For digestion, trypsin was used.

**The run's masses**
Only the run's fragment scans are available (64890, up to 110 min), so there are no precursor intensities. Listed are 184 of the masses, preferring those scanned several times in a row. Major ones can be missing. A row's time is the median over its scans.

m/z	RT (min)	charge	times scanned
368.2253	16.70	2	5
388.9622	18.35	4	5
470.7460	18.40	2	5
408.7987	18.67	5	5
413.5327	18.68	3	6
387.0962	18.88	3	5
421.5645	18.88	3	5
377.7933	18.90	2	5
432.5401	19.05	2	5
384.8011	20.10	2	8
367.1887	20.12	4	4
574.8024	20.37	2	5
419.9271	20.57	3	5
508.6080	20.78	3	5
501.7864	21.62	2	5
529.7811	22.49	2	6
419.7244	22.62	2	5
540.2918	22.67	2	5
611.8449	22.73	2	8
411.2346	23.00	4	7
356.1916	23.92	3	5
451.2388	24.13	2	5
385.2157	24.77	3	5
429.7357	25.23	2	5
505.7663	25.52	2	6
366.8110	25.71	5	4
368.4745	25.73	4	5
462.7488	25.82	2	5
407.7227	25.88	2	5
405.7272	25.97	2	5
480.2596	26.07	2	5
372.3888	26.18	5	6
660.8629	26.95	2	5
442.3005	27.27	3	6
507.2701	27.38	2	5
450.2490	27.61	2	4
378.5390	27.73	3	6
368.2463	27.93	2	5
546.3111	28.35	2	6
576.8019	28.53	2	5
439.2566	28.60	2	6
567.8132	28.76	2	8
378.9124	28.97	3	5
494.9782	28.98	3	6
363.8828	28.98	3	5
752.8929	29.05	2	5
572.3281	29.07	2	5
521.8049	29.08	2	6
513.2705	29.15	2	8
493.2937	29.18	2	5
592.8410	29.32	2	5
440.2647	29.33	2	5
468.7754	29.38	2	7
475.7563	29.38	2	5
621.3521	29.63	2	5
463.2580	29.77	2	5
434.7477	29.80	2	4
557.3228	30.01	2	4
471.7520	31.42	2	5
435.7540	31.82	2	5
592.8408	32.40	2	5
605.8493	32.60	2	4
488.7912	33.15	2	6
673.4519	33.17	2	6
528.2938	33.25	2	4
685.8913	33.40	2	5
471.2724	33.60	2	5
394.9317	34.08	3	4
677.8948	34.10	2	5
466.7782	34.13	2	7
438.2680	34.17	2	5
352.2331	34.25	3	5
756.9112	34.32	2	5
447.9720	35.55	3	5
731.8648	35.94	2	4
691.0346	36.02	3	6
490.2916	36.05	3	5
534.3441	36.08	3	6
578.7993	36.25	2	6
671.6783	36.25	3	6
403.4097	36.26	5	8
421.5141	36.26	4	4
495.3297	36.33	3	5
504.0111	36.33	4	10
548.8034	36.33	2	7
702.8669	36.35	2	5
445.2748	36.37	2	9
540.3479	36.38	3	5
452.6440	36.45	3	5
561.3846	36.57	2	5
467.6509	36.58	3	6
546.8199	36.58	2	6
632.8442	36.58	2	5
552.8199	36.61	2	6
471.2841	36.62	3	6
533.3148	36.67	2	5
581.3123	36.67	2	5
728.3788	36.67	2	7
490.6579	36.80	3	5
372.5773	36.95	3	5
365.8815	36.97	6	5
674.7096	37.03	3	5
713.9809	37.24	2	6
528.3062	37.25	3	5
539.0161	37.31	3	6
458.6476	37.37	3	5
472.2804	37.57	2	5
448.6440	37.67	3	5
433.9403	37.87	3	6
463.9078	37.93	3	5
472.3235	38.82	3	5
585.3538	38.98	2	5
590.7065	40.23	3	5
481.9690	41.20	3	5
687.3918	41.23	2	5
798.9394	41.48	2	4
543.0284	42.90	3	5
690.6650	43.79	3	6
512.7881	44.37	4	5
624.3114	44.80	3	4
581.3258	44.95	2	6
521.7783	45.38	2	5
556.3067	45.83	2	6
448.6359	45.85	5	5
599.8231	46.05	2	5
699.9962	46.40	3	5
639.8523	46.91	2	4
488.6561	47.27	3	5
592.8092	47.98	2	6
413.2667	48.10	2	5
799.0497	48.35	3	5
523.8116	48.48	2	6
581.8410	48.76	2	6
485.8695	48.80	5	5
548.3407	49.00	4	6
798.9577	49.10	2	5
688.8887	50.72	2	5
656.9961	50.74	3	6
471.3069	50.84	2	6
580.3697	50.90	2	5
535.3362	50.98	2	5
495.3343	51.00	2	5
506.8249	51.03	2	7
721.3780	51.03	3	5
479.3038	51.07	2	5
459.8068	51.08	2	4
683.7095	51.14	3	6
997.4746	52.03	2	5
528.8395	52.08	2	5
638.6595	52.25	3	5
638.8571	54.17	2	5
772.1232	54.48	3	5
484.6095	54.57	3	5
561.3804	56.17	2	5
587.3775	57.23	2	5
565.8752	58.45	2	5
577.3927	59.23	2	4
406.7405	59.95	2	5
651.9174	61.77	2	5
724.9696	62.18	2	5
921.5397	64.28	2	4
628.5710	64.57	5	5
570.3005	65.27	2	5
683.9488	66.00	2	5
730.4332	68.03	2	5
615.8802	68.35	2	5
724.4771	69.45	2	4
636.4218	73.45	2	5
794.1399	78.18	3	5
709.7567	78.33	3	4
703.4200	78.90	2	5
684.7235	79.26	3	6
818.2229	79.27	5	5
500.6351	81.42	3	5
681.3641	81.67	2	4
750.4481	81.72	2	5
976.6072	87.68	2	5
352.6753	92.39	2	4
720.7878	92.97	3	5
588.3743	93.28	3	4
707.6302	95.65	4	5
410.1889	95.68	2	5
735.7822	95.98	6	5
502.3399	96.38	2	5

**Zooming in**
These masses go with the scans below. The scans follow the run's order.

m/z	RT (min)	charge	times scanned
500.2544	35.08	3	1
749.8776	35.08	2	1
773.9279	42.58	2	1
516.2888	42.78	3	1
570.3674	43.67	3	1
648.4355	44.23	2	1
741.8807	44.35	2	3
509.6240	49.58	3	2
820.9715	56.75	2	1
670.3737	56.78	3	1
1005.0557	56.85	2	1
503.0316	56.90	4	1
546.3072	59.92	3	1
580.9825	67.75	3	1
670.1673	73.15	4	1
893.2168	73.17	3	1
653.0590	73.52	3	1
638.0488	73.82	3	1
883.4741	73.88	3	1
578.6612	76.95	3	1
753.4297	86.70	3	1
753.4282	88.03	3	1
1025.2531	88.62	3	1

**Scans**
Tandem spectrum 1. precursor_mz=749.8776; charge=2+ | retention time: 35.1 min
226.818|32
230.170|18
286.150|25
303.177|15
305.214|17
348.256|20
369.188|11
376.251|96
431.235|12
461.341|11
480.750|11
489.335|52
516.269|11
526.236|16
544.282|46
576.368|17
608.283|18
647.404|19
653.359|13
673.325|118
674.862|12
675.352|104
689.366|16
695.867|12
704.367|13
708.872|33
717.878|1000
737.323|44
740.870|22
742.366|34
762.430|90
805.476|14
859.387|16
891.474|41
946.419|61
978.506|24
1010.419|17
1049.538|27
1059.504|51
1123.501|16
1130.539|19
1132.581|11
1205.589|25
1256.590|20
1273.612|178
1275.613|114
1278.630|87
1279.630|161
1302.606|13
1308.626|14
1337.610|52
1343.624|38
Marked peaks: 303.177 = y2 +QR, 608.283 = y5 +SAM(ox), 737.323 = y6 +E, 1010.419 = y9 +SAD, 1123.501 = y10 +I, 376.251 = b1 +(tmtpro)-A, 489.335 = b2 +I, 576.368 = b3 +S, 647.404 = b4 +A, 762.430 = b5 +D, 891.474 = b6 +E, 978.506 = b7 +S, 1049.538 = b8 +A, 286.150 = y2-NH3, 544.282 = y5-CH4SO, 673.325 = y6-CH4SO, 859.387 = y8-CH4SO, 946.419 = y9-CH4SO, 1059.504 = y10-CH4SO, 1132.581 = b9-CH4SO, 348.256 = a1, 461.341 = a2, 717.878 = precursor-CH4SO²⁺, 740.870 = precursor-H2O²⁺, 305.214 = cleaved tag
Best candidate: (tmtpro)-AISADESAM(ox)QR
Est. probability: 0.99

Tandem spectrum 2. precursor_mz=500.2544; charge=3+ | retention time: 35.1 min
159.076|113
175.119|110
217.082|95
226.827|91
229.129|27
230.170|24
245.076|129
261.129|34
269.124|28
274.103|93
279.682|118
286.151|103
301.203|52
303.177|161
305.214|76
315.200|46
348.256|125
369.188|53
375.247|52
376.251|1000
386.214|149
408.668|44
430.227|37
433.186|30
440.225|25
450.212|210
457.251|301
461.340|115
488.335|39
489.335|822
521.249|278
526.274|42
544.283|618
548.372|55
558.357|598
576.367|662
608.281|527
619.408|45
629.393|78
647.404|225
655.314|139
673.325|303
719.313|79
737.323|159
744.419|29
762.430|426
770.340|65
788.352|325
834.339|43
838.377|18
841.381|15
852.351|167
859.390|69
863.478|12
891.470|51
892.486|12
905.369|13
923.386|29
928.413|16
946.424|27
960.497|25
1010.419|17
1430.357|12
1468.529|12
The same neutral mass as scan 1, in a different charge state and at about the same time. Shared peaks include that scan's b3, b4, b5, b6, y2, y5, y6 and y9.
Marked peaks: 175.119 = y1 +R, 303.177 = y2 +Q, 450.212 = y3 +M(ox), 521.249 = y4 +A, 261.129 = y4²⁺, 608.281 = y5 +S, 737.323 = y6 +E, 852.351 = y7 +D, 923.386 = y8 +A, 1010.419 = y9 +S, 376.251 = b1 +(tmtpro)-A, 489.335 = b2 +I, 576.367 = b3 +S, 647.404 = b4 +A, 762.430 = b5 +D, 891.470 = b6 +E, 286.151 = y2-NH3, 386.214 = y3-CH4SO, 433.186 = y3-NH3, 457.251 = y4-CH4SO, 229.129 = y4-CH4SO²⁺, 544.283 = y5-CH4SO, 673.325 = y6-CH4SO, 719.313 = y6-H2O, 788.352 = y7-CH4SO, 834.339 = y7-H2O, 859.390 = y8-CH4SO, 905.369 = y8-H2O, 946.424 = y9-CH4SO, 558.357 = b3-H2O, 629.393 = b4-H2O, 744.419 = b5-H2O, 960.497 = b7-H2O, 348.256 = a1, 461.340 = a2, 548.372 = a3, 619.408 = a4, 863.478 = a6, 159.076 = SA internal, 217.082 = ES internal, 245.076 = DE internal, 274.103 = SAD internal, 305.214 = cleaved tag
Best candidate: (tmtpro)-AISADESAM(ox)QR
Est. probability: 0.99

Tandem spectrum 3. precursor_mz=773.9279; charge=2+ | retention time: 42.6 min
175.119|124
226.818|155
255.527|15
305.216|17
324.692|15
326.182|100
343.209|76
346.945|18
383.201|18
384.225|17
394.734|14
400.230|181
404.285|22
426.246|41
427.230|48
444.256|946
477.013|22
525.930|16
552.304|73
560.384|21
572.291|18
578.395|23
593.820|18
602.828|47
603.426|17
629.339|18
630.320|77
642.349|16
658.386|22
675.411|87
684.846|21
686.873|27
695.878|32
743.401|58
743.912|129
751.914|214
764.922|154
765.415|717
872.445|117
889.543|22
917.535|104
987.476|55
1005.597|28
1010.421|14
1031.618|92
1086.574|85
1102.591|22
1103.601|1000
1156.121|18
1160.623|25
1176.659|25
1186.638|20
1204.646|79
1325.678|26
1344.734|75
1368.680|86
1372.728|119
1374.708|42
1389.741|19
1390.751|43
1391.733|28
Marked peaks: 175.119 = y1 +R, 343.209 = y3 +PA, 444.256 = y4 +T, 630.320 = y6 +AD, 872.445 = y8 +IE, 987.476 = y9 +D, 572.291 = y10²⁺ +R, 404.285 = b1 +(tmtpro)-V, 560.384 = b2 +R, 675.411 = b3 +D, 917.535 = b5 +IE, 1103.601 = b7 +AD, 552.304 = b7²⁺, 1204.646 = b8 +T, 602.828 = b8²⁺, 1372.728 = b10 +PA, 686.873 = b10²⁺, 326.182 = y3-NH3, 426.246 = y4-H2O, 427.230 = y4-NH3, 658.386 = b3-NH3, 1086.574 = b7-NH3, 1186.638 = b8-H2O, 593.820 = b8-H2O²⁺, 642.349 = b9-H2O²⁺, 889.543 = a5, 1176.659 = a8, 764.922 = precursor-H2O²⁺, 765.415 = precursor-NH3²⁺, 305.216 = cleaved tag
Best candidate: (tmtpro)-VRDIEADTPAR
Est. probability: 0.99

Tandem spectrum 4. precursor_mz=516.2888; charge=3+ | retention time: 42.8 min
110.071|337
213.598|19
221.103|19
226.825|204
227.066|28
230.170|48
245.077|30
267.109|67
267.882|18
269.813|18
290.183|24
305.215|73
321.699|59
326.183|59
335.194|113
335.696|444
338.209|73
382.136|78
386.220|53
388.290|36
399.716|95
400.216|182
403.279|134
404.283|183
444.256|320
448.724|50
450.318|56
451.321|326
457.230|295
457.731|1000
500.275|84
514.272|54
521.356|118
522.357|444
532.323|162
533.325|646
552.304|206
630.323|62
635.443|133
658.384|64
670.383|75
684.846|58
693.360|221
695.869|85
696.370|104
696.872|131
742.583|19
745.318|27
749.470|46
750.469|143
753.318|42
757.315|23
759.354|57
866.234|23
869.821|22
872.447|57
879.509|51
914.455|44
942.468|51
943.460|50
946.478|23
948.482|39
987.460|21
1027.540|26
Same neutral mass as scan 3, at another charge and at about the same time. Recurring here: scan 3's b1, b7²⁺, y4, y6 and y8.
Marked peaks: 444.256 = y4, 630.323 = y6 +AD, 872.447 = y8 +IE, 404.283 = b1 +(tmtpro)-V, 338.209 = b3²⁺ +RD, 552.304 = b7²⁺, 326.183 = y3-NH3, 658.384 = b3-NH3, 305.215 = cleaved tag
Best candidate: (tmtpro)-VRDIEADTPAR
Est. probability: 0.90
Likely co-fragmented peptide: (tmtpro)-VEHEDIAK(tmtpro) (3+, m/z 516.97): 451.321 = y1, 522.357 = y2, 533.325 = b2, 635.443 = y3, 670.383 = b3, 750.469 = y4, 879.509 = y5, 914.455 = b5, 1027.540 = b6

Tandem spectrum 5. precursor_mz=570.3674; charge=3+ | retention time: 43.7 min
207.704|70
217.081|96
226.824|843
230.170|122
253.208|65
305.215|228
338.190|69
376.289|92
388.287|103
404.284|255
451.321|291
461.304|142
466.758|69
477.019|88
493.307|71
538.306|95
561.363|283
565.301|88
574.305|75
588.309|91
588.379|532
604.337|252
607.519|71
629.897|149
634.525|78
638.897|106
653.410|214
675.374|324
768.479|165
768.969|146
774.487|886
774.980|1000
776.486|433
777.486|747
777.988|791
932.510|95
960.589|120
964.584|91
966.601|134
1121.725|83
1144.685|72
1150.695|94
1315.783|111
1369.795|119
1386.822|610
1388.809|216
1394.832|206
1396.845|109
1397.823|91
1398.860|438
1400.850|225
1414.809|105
Marked peaks: 451.321 = y1 +K(tmtpro), 588.379 = y2 +H, 653.410 = y6²⁺, 404.284 = b1 +(tmtpro)-V, 461.304 = b2 +G, 1121.725 = b5 +IK(tmtpro)D, 561.363 = b5²⁺, 629.897 = b6²⁺ +H, 376.289 = a1, 305.215 = cleaved tag
Best candidate: (tmtpro)-VGIK(tmtpro)DHK(tmtpro)
Est. probability: 0.90

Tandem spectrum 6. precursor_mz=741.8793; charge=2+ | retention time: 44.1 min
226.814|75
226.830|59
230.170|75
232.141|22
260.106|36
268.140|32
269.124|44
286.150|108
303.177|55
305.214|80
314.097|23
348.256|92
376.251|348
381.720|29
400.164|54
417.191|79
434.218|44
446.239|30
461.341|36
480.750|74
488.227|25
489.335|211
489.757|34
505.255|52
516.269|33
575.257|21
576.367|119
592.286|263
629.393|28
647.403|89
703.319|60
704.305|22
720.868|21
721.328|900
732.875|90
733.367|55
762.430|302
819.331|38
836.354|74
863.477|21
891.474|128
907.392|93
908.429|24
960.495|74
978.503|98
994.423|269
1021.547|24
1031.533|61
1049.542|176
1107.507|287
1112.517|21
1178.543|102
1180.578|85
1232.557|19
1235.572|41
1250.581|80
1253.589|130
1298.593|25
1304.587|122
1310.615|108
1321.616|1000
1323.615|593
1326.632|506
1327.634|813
Against scan 1, the neutral mass is about 16.00 Da lighter. The peaks in common include scan 1's b2, b3, b4, b5, b6, b7, b8 and y2. Shifted by that mass: that scan's y5 to 592.286, y6 to 721.328, y9 to 994.423, y10 to 1107.507.
Marked peaks: 303.177 = y2 +QR, 434.218 = y3 +M, 505.255 = y4 +A, 592.286 = y5 +S, 721.328 = y6 +E, 836.354 = y7 +D, 907.392 = y8 +A, 994.423 = y9 +S, 1107.507 = y10 +I, 376.251 = b1 +(tmtpro)-A, 489.335 = b2 +I, 576.367 = b3 +S, 647.403 = b4 +A, 762.430 = b5 +D, 891.474 = b6 +E, 978.503 = b7 +S, 1049.542 = b8 +A, 1180.578 = b9 +M, 286.150 = y2-NH3, 417.191 = y3-NH3, 488.227 = y4-NH3, 575.257 = y5-NH3, 703.319 = y6-H2O, 704.305 = y6-NH3, 819.331 = y7-NH3, 629.393 = b4-H2O, 960.495 = b7-H2O, 1031.533 = b8-H2O, 348.256 = a1, 461.341 = a2, 863.477 = a6, 1021.547 = a8, 732.875 = precursor-H2O²⁺, 733.367 = precursor-NH3²⁺, 260.106 = MQ internal, 305.214 = cleaved tag
Best candidate: (tmtpro)-AISADESAMQR
Est. probability: 0.99

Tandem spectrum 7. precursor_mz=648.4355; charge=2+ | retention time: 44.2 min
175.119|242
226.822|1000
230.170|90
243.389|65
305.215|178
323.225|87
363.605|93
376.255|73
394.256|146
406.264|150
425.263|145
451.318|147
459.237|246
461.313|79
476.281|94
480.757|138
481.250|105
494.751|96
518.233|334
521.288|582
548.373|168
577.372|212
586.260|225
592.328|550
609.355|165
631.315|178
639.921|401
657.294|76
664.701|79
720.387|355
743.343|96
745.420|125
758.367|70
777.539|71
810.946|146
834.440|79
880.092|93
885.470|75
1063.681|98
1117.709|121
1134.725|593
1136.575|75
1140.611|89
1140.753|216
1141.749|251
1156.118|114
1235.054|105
Marked peaks: none made
Best candidate: no reliable match

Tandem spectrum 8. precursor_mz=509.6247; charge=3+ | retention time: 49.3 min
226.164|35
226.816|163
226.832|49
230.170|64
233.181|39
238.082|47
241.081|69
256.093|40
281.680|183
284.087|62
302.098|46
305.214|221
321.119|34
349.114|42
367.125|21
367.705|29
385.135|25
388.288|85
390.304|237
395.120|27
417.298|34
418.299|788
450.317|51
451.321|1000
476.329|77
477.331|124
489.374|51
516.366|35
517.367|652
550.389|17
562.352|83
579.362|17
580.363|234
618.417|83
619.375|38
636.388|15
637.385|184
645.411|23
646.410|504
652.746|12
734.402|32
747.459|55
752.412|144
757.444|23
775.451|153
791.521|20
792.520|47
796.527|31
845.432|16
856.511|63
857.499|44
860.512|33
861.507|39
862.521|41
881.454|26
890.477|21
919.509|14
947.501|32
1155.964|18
Marked peaks: 451.321 = y1 +K(tmtpro), 226.164 = y1²⁺, 580.363 = y2 +E, 637.385 = y3 +G, 752.412 = y4 +N(deam), 881.454 = y5 +E, 418.299 = b1 +(tmtpro)-I, 517.367 = b2 +V, 646.410 = b3 +E, 775.451 = b4 +E, 890.477 = b5 +N(deam), 947.501 = b6 +G, 562.352 = y2-H2O, 281.680 = y2-H2O²⁺, 619.375 = y3-H2O, 734.402 = y4-H2O, 367.705 = y4-H2O²⁺, 757.444 = b4-H2O, 390.304 = a1, 489.374 = a2, 618.417 = a3, 747.459 = a4, 919.509 = a6, 284.087 = EN(deam)G-H2O internal, 302.098 = EN(deam)G internal, 305.214 = cleaved tag
Best candidate: (tmtpro)-IVEEN(deam)GEK(tmtpro)
Est. probability: 0.99

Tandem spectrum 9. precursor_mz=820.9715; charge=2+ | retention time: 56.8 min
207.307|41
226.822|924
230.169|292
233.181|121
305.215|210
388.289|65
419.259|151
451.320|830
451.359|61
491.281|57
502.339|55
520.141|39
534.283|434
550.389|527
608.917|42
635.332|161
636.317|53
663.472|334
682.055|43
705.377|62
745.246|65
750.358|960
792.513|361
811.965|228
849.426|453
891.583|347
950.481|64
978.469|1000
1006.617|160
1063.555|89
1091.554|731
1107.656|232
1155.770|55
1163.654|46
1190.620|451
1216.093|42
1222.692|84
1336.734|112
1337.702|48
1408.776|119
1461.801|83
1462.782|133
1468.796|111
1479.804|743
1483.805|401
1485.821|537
Marked peaks: 451.320 = y1 +K(tmtpro), 550.389 = y2 +V, 663.472 = y3 +I, 792.513 = y4 +E, 891.583 = y5 +V, 1006.617 = y6 +D, 1107.656 = y7 +T, 1222.692 = y8 +D, 419.259 = b1 +(tmtpro)-N, 534.283 = b2 +D, 635.332 = b3 +T, 750.358 = b4 +D, 849.426 = b5 +V, 978.469 = b6 +E, 1091.554 = b7 +I, 1190.620 = b8 +V, 1063.555 = a7, 811.965 = precursor-H2O²⁺, 305.215 = cleaved tag
Best candidate: (tmtpro)-NDTDVEIVK(tmtpro)
Est. probability: 0.99

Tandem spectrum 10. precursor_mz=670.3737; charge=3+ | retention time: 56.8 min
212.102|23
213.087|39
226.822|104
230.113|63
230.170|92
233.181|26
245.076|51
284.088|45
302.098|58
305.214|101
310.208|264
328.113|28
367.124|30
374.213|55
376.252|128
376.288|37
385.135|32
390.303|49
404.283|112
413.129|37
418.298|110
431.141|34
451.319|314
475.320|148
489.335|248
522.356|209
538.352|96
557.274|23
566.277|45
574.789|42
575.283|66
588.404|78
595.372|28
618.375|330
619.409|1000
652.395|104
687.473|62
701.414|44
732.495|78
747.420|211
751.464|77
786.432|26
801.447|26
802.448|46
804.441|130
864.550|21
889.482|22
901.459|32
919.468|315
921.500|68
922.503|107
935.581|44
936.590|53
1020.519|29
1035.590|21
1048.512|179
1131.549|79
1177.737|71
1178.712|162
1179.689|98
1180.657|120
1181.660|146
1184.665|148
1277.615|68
Marked peaks: 451.319 = y1 +K(tmtpro), 522.356 = y2 +A, 619.409 = y3 +P, 310.208 = y3²⁺, 732.495 = y4 +L, 376.252 = b1 +(tmtpro)-A, 489.335 = b2 +I, 618.375 = b3 +E, 747.420 = b4 +E, 804.441 = b5 +G, 919.468 = b6 +D, 1048.512 = b7 +E, 1277.615 = b9 +TQ, 786.432 = b5-H2O, 901.459 = b6-H2O, 1131.549 = b8-H2O, 1020.519 = a7, 212.102 = TQ-H2O internal, 230.113 = TQ internal, 245.076 = DE internal, 284.088 = EGD-H2O internal, 302.098 = EGD internal, 431.141 = EEGD internal, 305.214 = cleaved tag
Best candidate: (tmtpro)-AIEEGDETQLPAK(tmtpro)
Est. probability: 0.99

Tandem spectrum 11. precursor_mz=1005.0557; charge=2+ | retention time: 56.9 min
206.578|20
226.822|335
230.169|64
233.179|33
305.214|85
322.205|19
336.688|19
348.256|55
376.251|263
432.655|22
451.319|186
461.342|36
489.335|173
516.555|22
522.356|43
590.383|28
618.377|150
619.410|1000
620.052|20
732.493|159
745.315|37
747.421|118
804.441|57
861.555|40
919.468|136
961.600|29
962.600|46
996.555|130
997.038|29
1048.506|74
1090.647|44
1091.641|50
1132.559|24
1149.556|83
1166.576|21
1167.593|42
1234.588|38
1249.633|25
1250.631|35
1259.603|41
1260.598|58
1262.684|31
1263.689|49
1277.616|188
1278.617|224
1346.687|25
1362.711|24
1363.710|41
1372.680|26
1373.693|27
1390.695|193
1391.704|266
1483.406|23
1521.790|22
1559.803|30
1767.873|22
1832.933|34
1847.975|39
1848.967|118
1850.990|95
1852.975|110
The same neutral mass as scan 10, at another charge and at about the same time. The peaks in common include that scan's b5, b6, b7, b9, y1, y2, y3 and y4.
Marked peaks: 451.319 = y1 +K(tmtpro), 522.356 = y2 +A, 619.410 = y3 +P, 732.493 = y4 +L, 961.600 = y6 +TQ, 1090.647 = y7 +E, 1262.684 = y9 +GD, 376.251 = b1 +(tmtpro)-A, 489.335 = b2 +I, 618.377 = b3 +E, 747.421 = b4 +E, 804.441 = b5 +G, 919.468 = b6 +D, 1048.506 = b7 +E, 1149.556 = b8 +T, 1277.616 = b9 +Q, 1390.695 = b10 +L, 1259.603 = b9-H2O, 1260.598 = b9-NH3, 1372.680 = b10-H2O, 348.256 = a1, 461.342 = a2, 590.383 = a3, 1362.711 = a10, 305.214 = cleaved tag, 1091.641 = y7+i, 1278.617 = b9+i, 1373.693 = b10-H2O+i, 1391.704 = b10+i
Best candidate: (tmtpro)-AIEEGDETQLPAK(tmtpro)
Est. probability: 0.99

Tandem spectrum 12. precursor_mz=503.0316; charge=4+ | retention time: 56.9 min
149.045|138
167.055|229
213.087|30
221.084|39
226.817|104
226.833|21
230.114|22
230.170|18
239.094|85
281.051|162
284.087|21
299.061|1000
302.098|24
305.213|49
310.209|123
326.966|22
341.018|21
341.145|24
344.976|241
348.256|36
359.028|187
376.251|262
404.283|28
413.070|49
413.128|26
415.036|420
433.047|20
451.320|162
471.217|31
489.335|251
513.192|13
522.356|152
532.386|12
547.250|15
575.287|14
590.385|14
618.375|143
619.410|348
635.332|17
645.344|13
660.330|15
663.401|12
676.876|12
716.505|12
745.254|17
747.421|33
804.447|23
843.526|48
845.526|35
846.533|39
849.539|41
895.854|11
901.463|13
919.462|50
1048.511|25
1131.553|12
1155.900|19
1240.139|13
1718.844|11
Same neutral mass as scan 11, in a different charge state and at about the same time. Shared peaks include that scan's b3, b4, b5, b6, b7, y1, y2 and y3.
Marked peaks: 451.320 = y1 +K(tmtpro), 522.356 = y2 +A, 619.410 = y3 +P, 310.209 = y3²⁺, 376.251 = b1 +(tmtpro)-A, 489.335 = b2 +I, 618.375 = b3 +E, 747.421 = b4 +E, 804.447 = b5 +G, 919.462 = b6 +D, 1048.511 = b7 +E, 843.526 = y5-NH3, 901.463 = b6-H2O, 1131.553 = b8-H2O, 348.256 = a1, 590.385 = a3, 284.087 = EGD-H2O internal, 302.098 = EGD internal, 305.213 = cleaved tag
Best candidate: (tmtpro)-AIEEGDETQLPAK(tmtpro)
Est. probability: 0.99

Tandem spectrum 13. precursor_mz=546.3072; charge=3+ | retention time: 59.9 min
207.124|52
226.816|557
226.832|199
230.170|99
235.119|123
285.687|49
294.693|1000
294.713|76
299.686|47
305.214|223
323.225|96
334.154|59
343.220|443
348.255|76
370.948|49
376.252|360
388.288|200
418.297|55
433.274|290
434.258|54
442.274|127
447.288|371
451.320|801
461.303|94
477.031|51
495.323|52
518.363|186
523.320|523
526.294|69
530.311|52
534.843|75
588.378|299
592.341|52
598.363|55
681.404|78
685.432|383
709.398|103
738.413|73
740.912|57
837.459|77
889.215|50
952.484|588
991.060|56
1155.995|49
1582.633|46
Marked peaks: 451.320 = y1 +K(tmtpro), 588.378 = y2 +H, 294.693 = y2²⁺, 685.432 = y3 +P, 343.220 = y3²⁺, 376.252 = b1 +(tmtpro)-A, 523.320 = b2 +F, 709.398 = b3 +W, 837.459 = b4 +Q, 952.484 = b5 +D, 348.255 = a1, 495.323 = a2, 681.404 = a3, 207.124 = PH-CO internal, 235.119 = PH internal, 334.154 = FW internal, 305.214 = cleaved tag
Best candidate: (tmtpro)-AFWQDPHK(tmtpro)
Est. probability: 0.99

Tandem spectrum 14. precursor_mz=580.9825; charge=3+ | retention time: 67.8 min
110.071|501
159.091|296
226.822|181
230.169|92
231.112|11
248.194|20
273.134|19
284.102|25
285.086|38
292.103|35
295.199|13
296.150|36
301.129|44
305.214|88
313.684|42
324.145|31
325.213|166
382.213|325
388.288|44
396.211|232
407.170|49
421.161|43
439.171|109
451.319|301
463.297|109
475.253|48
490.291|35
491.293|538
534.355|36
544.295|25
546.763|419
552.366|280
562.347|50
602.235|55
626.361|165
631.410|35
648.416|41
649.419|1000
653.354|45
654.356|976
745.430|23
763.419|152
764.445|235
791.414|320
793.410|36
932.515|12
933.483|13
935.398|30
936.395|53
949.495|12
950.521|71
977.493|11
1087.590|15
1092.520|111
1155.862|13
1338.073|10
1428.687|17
Marked peaks: 451.319 = y1 +K(tmtpro), 552.366 = y2 +T, 649.419 = y3 +P, 325.213 = y3²⁺, 764.445 = y4 +D, 950.521 = y5 +W, 1087.590 = y6 +H, 544.295 = y6²⁺, 491.293 = b1 +(tmtpro)-W, 654.356 = b2 +Y, 791.414 = b3 +H, 396.211 = b3²⁺, 977.493 = b4 +W, 1092.520 = b5 +D, 546.763 = b5²⁺, 534.355 = y2-H2O, 631.410 = y3-H2O, 932.515 = y5-H2O, 463.297 = a1, 626.361 = a2, 763.419 = a3, 949.495 = a4, 273.134 = YH-CO internal, 296.150 = HW-CO internal, 301.129 = YH internal, 324.145 = HW internal, 439.171 = HWD internal, 602.235 = YHWD internal, 110.071 = imm H, 159.091 = imm W, 305.214 = cleaved tag
Best candidate: (tmtpro)-WYHWDPTK(tmtpro)
Est. probability: 0.99

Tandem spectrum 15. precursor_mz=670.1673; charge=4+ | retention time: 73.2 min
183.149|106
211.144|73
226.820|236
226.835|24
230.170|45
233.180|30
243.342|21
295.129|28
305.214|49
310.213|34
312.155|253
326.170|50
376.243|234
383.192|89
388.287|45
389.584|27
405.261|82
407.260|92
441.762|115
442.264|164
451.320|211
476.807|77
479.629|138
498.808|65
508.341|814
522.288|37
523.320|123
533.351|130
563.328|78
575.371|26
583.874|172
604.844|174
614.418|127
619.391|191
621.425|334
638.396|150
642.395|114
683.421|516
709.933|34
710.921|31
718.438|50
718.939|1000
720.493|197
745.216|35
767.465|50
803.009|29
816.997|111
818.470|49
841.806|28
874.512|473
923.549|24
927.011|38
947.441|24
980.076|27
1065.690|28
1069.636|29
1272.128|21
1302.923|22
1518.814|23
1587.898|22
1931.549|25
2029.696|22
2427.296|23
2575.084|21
Marked peaks: 451.320 = y1 +K(tmtpro), 508.341 = y2 +G, 621.425 = y3 +L, 720.493 = y4 +V, 476.807 = b3²⁺ +(tmtpro)-SK(tmtpro)Q, 1065.690 = b4 +L, 533.351 = b4²⁺, 583.874 = b5²⁺ +T, 619.391 = b6²⁺ +A, 683.421 = b7²⁺ +Q, 718.939 = b8²⁺ +A, 767.465 = b9²⁺ +P, 816.997 = b10²⁺ +V, 874.512 = b11²⁺ +D, 709.933 = b8-H2O²⁺, 183.149 = PI-CO internal, 211.144 = PI internal, 310.213 = PIV internal, 312.155 = PVD internal, 326.170 = DPI internal, 383.192 = APVD internal, 522.288 = PVDPI internal, 305.214 = cleaved tag
Best candidate: (tmtpro)-SK(tmtpro)QLTAQAPVDPIVLGK(tmtpro)
Est. probability: 0.99

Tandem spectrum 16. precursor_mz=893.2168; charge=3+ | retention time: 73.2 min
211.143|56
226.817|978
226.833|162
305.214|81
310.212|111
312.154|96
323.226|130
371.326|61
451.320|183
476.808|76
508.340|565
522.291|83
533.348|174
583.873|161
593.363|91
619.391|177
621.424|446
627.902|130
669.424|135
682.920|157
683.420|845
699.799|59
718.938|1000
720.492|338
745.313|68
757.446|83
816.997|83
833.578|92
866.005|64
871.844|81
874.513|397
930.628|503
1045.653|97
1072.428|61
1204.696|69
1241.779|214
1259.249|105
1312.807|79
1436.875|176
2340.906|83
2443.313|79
The same neutral mass as scan 15, in a different charge state and at about the same time. The peaks in common include that scan's b7²⁺, b8²⁺, b10²⁺, b11²⁺, y1, y2, y3 and y4.
Marked peaks: 451.320 = y1 +K(tmtpro), 508.340 = y2 +G, 621.424 = y3 +L, 720.492 = y4 +V, 833.578 = y5 +I, 930.628 = y6 +P, 1045.653 = y7 +D, 1241.779 = y9 +PV, 1312.807 = y10 +A, 476.808 = b3²⁺ +(tmtpro)-SK(tmtpro)Q, 533.348 = b4²⁺ +L, 583.873 = b5²⁺ +T, 619.391 = b6²⁺ +A, 683.420 = b7²⁺ +Q, 1436.875 = b8 +A, 718.938 = b8²⁺, 816.997 = b10²⁺ +PV, 874.513 = b11²⁺ +D, 866.005 = b11-NH3²⁺, 211.143 = PI internal, 310.212 = PIV internal, 312.154 = PVD internal, 522.291 = PVDPI internal, 305.214 = cleaved tag
Best candidate: (tmtpro)-SK(tmtpro)QLTAQAPVDPIVLGK(tmtpro)
Est. probability: 0.99

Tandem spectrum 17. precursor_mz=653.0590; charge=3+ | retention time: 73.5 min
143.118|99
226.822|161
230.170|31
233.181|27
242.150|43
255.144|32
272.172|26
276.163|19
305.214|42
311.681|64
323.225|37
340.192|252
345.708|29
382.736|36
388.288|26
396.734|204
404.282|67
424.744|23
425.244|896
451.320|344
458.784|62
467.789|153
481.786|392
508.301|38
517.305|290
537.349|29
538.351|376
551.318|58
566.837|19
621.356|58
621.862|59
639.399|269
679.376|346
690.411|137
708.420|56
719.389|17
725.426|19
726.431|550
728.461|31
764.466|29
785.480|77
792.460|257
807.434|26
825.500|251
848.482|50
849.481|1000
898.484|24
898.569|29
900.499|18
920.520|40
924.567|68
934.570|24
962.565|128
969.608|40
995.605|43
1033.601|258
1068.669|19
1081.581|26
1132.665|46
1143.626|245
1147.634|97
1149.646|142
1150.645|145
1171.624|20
Marked peaks: 451.320 = y1 +K(tmtpro), 538.351 = y2 +S, 639.399 = y3 +T, 726.431 = y4 +S, 825.500 = y5 +V, 924.567 = y6 +V, 995.605 = y7 +A, 404.282 = b1 +(tmtpro)-V, 551.318 = b2 +M(ox), 679.376 = b4 +AG, 792.460 = b5 +L, 849.481 = b6 +G, 962.565 = b7 +I, 1033.601 = b8 +A, 1132.665 = b9 +V, 708.420 = y4-H2O, 728.461 = b5-CH4SO, 785.480 = b6-CH4SO, 898.569 = b7-CH4SO, 969.608 = b8-CH4SO, 1068.669 = b9-CH4SO, 764.466 = a5, 934.570 = a7, 242.150 = AGL internal, 305.214 = cleaved tag
Best candidate: (tmtpro)-VM(ox)AGLGIAVVSTSK(tmtpro)
Est. probability: 0.99

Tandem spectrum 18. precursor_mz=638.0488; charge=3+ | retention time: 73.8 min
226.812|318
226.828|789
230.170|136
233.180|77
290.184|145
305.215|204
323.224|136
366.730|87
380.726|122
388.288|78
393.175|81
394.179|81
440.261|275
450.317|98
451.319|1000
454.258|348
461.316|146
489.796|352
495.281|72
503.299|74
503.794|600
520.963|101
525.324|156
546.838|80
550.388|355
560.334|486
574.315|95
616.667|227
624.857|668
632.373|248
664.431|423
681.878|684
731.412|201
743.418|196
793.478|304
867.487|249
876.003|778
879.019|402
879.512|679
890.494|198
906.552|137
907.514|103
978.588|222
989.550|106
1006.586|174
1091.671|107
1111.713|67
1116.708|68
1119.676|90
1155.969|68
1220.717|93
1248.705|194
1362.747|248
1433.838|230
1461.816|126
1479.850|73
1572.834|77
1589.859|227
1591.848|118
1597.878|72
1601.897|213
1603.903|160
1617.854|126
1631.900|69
Marked peaks: 451.319 = y1 +K(tmtpro), 550.388 = y2 +V, 664.431 = y3 +N, 793.478 = y4 +E, 906.552 = y5 +L, 461.316 = b1 +(tmtpro)-R, 380.726 = b4²⁺ +PAM, 907.514 = b5 +F, 454.258 = b5²⁺, 1006.586 = b6 +V, 503.794 = b6²⁺, 1119.676 = b7 +L, 560.334 = b7²⁺, 1248.705 = b8 +E, 624.857 = b8²⁺, 1362.747 = b9 +N, 681.878 = b9²⁺, 1461.816 = b10 +V, 731.412 = b10²⁺, 743.418 = b4-NH3, 890.494 = b5-NH3, 989.550 = b6-NH3, 495.281 = b6-NH3²⁺, 879.512 = a5, 978.588 = a6, 1091.671 = a7, 1220.717 = a8, 632.373 = precursor-NH3³⁺, 305.215 = cleaved tag
Best candidate: (tmtpro)-RPAMFVLENVK(tmtpro)
Est. probability: 0.99

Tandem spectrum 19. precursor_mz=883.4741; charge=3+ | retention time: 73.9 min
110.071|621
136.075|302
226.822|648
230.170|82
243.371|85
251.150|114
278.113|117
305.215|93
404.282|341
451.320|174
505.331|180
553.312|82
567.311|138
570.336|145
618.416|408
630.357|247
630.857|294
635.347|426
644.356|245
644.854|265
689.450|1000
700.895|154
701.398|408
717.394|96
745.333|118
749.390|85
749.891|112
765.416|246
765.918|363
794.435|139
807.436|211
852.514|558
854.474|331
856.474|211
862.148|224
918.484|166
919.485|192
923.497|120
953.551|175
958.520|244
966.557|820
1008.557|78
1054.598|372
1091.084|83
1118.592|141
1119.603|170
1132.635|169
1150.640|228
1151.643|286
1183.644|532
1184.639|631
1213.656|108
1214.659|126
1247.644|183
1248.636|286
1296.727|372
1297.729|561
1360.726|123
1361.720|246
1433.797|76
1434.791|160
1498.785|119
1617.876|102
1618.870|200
Marked peaks: 918.484 = y9, 1118.592 = y11 +TV, 1247.644 = y12 +E, 1360.726 = y13 +L, 749.390 = y14²⁺ +H, 404.282 = b1 +(tmtpro)-V, 505.331 = b2 +T, 618.416 = b3 +L, 689.450 = b4 +A, 852.514 = b5 +Y, 966.557 = b6 +N, 1150.640 = b8 +PS, 644.356 = b9²⁺ +H, 700.895 = b10²⁺ +L, 765.416 = b11²⁺ +E, 570.336 = y6-CH4SO, 953.551 = y10-CH4SO, 1054.598 = y11-CH4SO, 1183.644 = y12-CH4SO, 1296.727 = y13-CH4SO, 717.394 = y14-CH4SO²⁺, 1617.876 = y16-CH4SO, 1132.635 = b8-H2O, 635.347 = b9-H2O²⁺, 807.436 = b12-NH3²⁺, 856.474 = b13-H2O²⁺, 1091.084 = b18-NH3²⁺, 1119.603 = b19-NH3²⁺, 251.150 = HL internal, 278.113 = YN internal, 110.071 = imm H, 136.075 = imm Y, 305.215 = cleaved tag, 644.854 = b9²⁺+i, 701.398 = b10²⁺+i, 749.891 = y14²⁺+i, 765.918 = b11²⁺+i, 919.485 = y9+i, 1151.643 = b8+i, 1184.639 = y12-CH4SO+i, 1297.729 = y13-CH4SO+i, 1361.720 = y13+i, 1618.870 = y16-CH4SO+i
Best candidate: (tmtpro)-VTLAYNPSHLETVNAVALGM(ox)AR with an M+1 precursor
Est. probability: 0.45

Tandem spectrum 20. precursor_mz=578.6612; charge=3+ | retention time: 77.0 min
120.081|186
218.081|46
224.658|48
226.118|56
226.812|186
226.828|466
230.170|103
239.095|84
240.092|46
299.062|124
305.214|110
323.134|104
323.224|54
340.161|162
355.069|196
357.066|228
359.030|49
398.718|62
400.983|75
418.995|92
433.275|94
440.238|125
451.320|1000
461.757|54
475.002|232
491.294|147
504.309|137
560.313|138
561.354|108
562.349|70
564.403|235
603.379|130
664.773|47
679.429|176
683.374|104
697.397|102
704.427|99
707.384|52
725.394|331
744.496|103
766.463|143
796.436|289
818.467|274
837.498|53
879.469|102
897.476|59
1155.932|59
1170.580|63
Marked peaks: 451.320 = y1 +K(tmtpro), 564.403 = y2 +I, 679.429 = y3 +D, 766.463 = y4 +S, 837.498 = y5 +A, 491.294 = b1 +(tmtpro)-W, 725.394 = b3 +SF, 796.436 = b4 +A, 897.476 = b5 +T, 1170.580 = b8 +ASD, 560.313 = b2-H2O, 707.384 = b3-H2O, 879.469 = b5-H2O, 697.397 = a3, 120.081 = imm F, 305.214 = cleaved tag
Best candidate: (tmtpro)-WSFATASDIK(tmtpro)
Est. probability: 0.99

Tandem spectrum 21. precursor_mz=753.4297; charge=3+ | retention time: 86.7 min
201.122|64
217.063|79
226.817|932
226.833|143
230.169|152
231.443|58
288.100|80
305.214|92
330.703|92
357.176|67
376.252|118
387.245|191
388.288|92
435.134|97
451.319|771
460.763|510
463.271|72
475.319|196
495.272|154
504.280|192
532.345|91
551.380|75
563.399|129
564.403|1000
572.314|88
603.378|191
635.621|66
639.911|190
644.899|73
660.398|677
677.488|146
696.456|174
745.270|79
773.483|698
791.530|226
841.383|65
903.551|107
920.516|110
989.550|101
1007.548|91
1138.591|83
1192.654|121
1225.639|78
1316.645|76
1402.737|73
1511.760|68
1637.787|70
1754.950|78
Marked peaks: 451.319 = y1 +K(tmtpro), 564.403 = y2 +L, 677.488 = y3 +I, 791.530 = y4 +N, 376.252 = b1 +(tmtpro)-A, 475.319 = b2 +V, 532.345 = b3 +G, 603.378 = b4 +A, 660.398 = b5 +G, 773.483 = b6 +I, 920.516 = b7 +M(ox), 1007.548 = b8 +S, 1138.591 = b9 +M, 903.551 = y5-NH3, 201.122 = SL internal, 357.176 = LEN internal, 305.214 = cleaved tag
Best candidate: (tmtpro)-AVGAGIM(ox)SMSLENILK(tmtpro)
Est. probability: 0.99

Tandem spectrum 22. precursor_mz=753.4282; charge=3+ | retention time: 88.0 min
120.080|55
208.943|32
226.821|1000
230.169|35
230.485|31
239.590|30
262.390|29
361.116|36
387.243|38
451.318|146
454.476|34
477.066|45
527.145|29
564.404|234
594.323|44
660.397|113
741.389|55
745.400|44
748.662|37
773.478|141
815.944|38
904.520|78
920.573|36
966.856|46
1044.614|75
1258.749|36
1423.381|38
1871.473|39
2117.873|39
The same precursor as scan 21. A modification may sit on another residue here, which would move the fragments between the two sites. Recurring here: that scan's b5, b6, y1 and y2.
Marked peaks: 451.318 = y1 +K(tmtpro), 564.404 = y2 +L, 920.573 = y5 +ENI, 660.397 = b5, 773.478 = b6 +I, 904.520 = b7 +M
Best candidate: (tmtpro)-AVGAGIMSM(ox)SLENILK(tmtpro)
Est. probability: 0.85

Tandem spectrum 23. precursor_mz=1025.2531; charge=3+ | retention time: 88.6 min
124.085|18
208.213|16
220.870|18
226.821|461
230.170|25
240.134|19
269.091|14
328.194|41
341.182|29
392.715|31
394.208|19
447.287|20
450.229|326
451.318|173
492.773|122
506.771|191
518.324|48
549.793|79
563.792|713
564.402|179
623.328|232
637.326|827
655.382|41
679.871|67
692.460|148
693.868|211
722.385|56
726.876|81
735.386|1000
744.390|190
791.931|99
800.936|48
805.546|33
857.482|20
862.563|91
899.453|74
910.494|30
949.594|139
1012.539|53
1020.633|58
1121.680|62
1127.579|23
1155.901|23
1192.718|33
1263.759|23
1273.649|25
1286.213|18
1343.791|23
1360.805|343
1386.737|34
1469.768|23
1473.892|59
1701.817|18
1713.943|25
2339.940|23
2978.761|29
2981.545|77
Marked peaks: 451.318 = y1 +K(tmtpro), 564.402 = y2 +L, 692.460 = y3 +Q, 805.546 = y4 +L, 862.563 = y5 +G, 949.594 = y6 +S, 1020.633 = y7 +A, 1121.680 = y8 +T, 1192.718 = y9 +A, 1263.759 = y10 +A, 1360.805 = y11 +P, 1473.892 = y12 +L, 447.287 = b2 +(tmtpro)-AA, 518.324 = b3 +A, 655.382 = b4 +H, 328.194 = b4²⁺, 392.715 = b5²⁺ +E, 899.453 = b6 +D, 450.229 = b6²⁺, 1012.539 = b7 +I, 506.771 = b7²⁺, 563.792 = b8²⁺ +N, 1273.649 = b9 +F, 637.326 = b9²⁺, 1386.737 = b10 +I, 693.868 = b10²⁺, 744.390 = b11²⁺ +T, 800.936 = b12²⁺ +I, 1713.943 = b13 +L, 857.482 = b13²⁺, 1343.791 = y11-NH3, 1469.768 = b11-H2O, 735.386 = b11-H2O²⁺, 791.931 = b12-H2O²⁺, 240.134 = PAA internal, 341.182 = PAAT internal
Best candidate: (tmtpro)-AAAHEDINFITILPAATASGLQLK(tmtpro)
Est. probability: 0.99

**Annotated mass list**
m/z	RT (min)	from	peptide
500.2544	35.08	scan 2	(tmtpro)-AISADESAM(ox)QR
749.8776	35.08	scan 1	(tmtpro)-AISADESAM(ox)QR
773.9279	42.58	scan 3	(tmtpro)-VRDIEADTPAR
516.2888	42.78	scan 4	(tmtpro)-VRDIEADTPAR
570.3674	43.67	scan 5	(tmtpro)-VGIK(tmtpro)DHK(tmtpro)
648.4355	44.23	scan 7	unlabelled
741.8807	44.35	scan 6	(tmtpro)-AISADESAMQR
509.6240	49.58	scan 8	(tmtpro)-IVEEN(deam)GEK(tmtpro)
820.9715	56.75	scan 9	(tmtpro)-NDTDVEIVK(tmtpro)
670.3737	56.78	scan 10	(tmtpro)-AIEEGDETQLPAK(tmtpro)
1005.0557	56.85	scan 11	(tmtpro)-AIEEGDETQLPAK(tmtpro)
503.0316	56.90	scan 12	(tmtpro)-AIEEGDETQLPAK(tmtpro)
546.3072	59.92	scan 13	(tmtpro)-AFWQDPHK(tmtpro)
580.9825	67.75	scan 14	(tmtpro)-WYHWDPTK(tmtpro)
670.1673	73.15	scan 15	(tmtpro)-SK(tmtpro)QLTAQAPVDPIVLGK(tmtpro)
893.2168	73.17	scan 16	(tmtpro)-SK(tmtpro)QLTAQAPVDPIVLGK(tmtpro)
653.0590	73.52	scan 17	(tmtpro)-VM(ox)AGLGIAVVSTSK(tmtpro)
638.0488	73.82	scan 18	(tmtpro)-RPAMFVLENVK(tmtpro)
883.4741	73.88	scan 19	(tmtpro)-VTLAYNPSHLETVNAVALGM(ox)AR with an M+1 precursor (only a guess)
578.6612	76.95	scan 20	(tmtpro)-WSFATASDIK(tmtpro)
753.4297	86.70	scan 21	(tmtpro)-AVGAGIM(ox)SMSLENILK(tmtpro)
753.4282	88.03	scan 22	(tmtpro)-AVGAGIMSM(ox)SLENILK(tmtpro)
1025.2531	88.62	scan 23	(tmtpro)-AAAHEDINFITILPAATASGLQLK(tmtpro)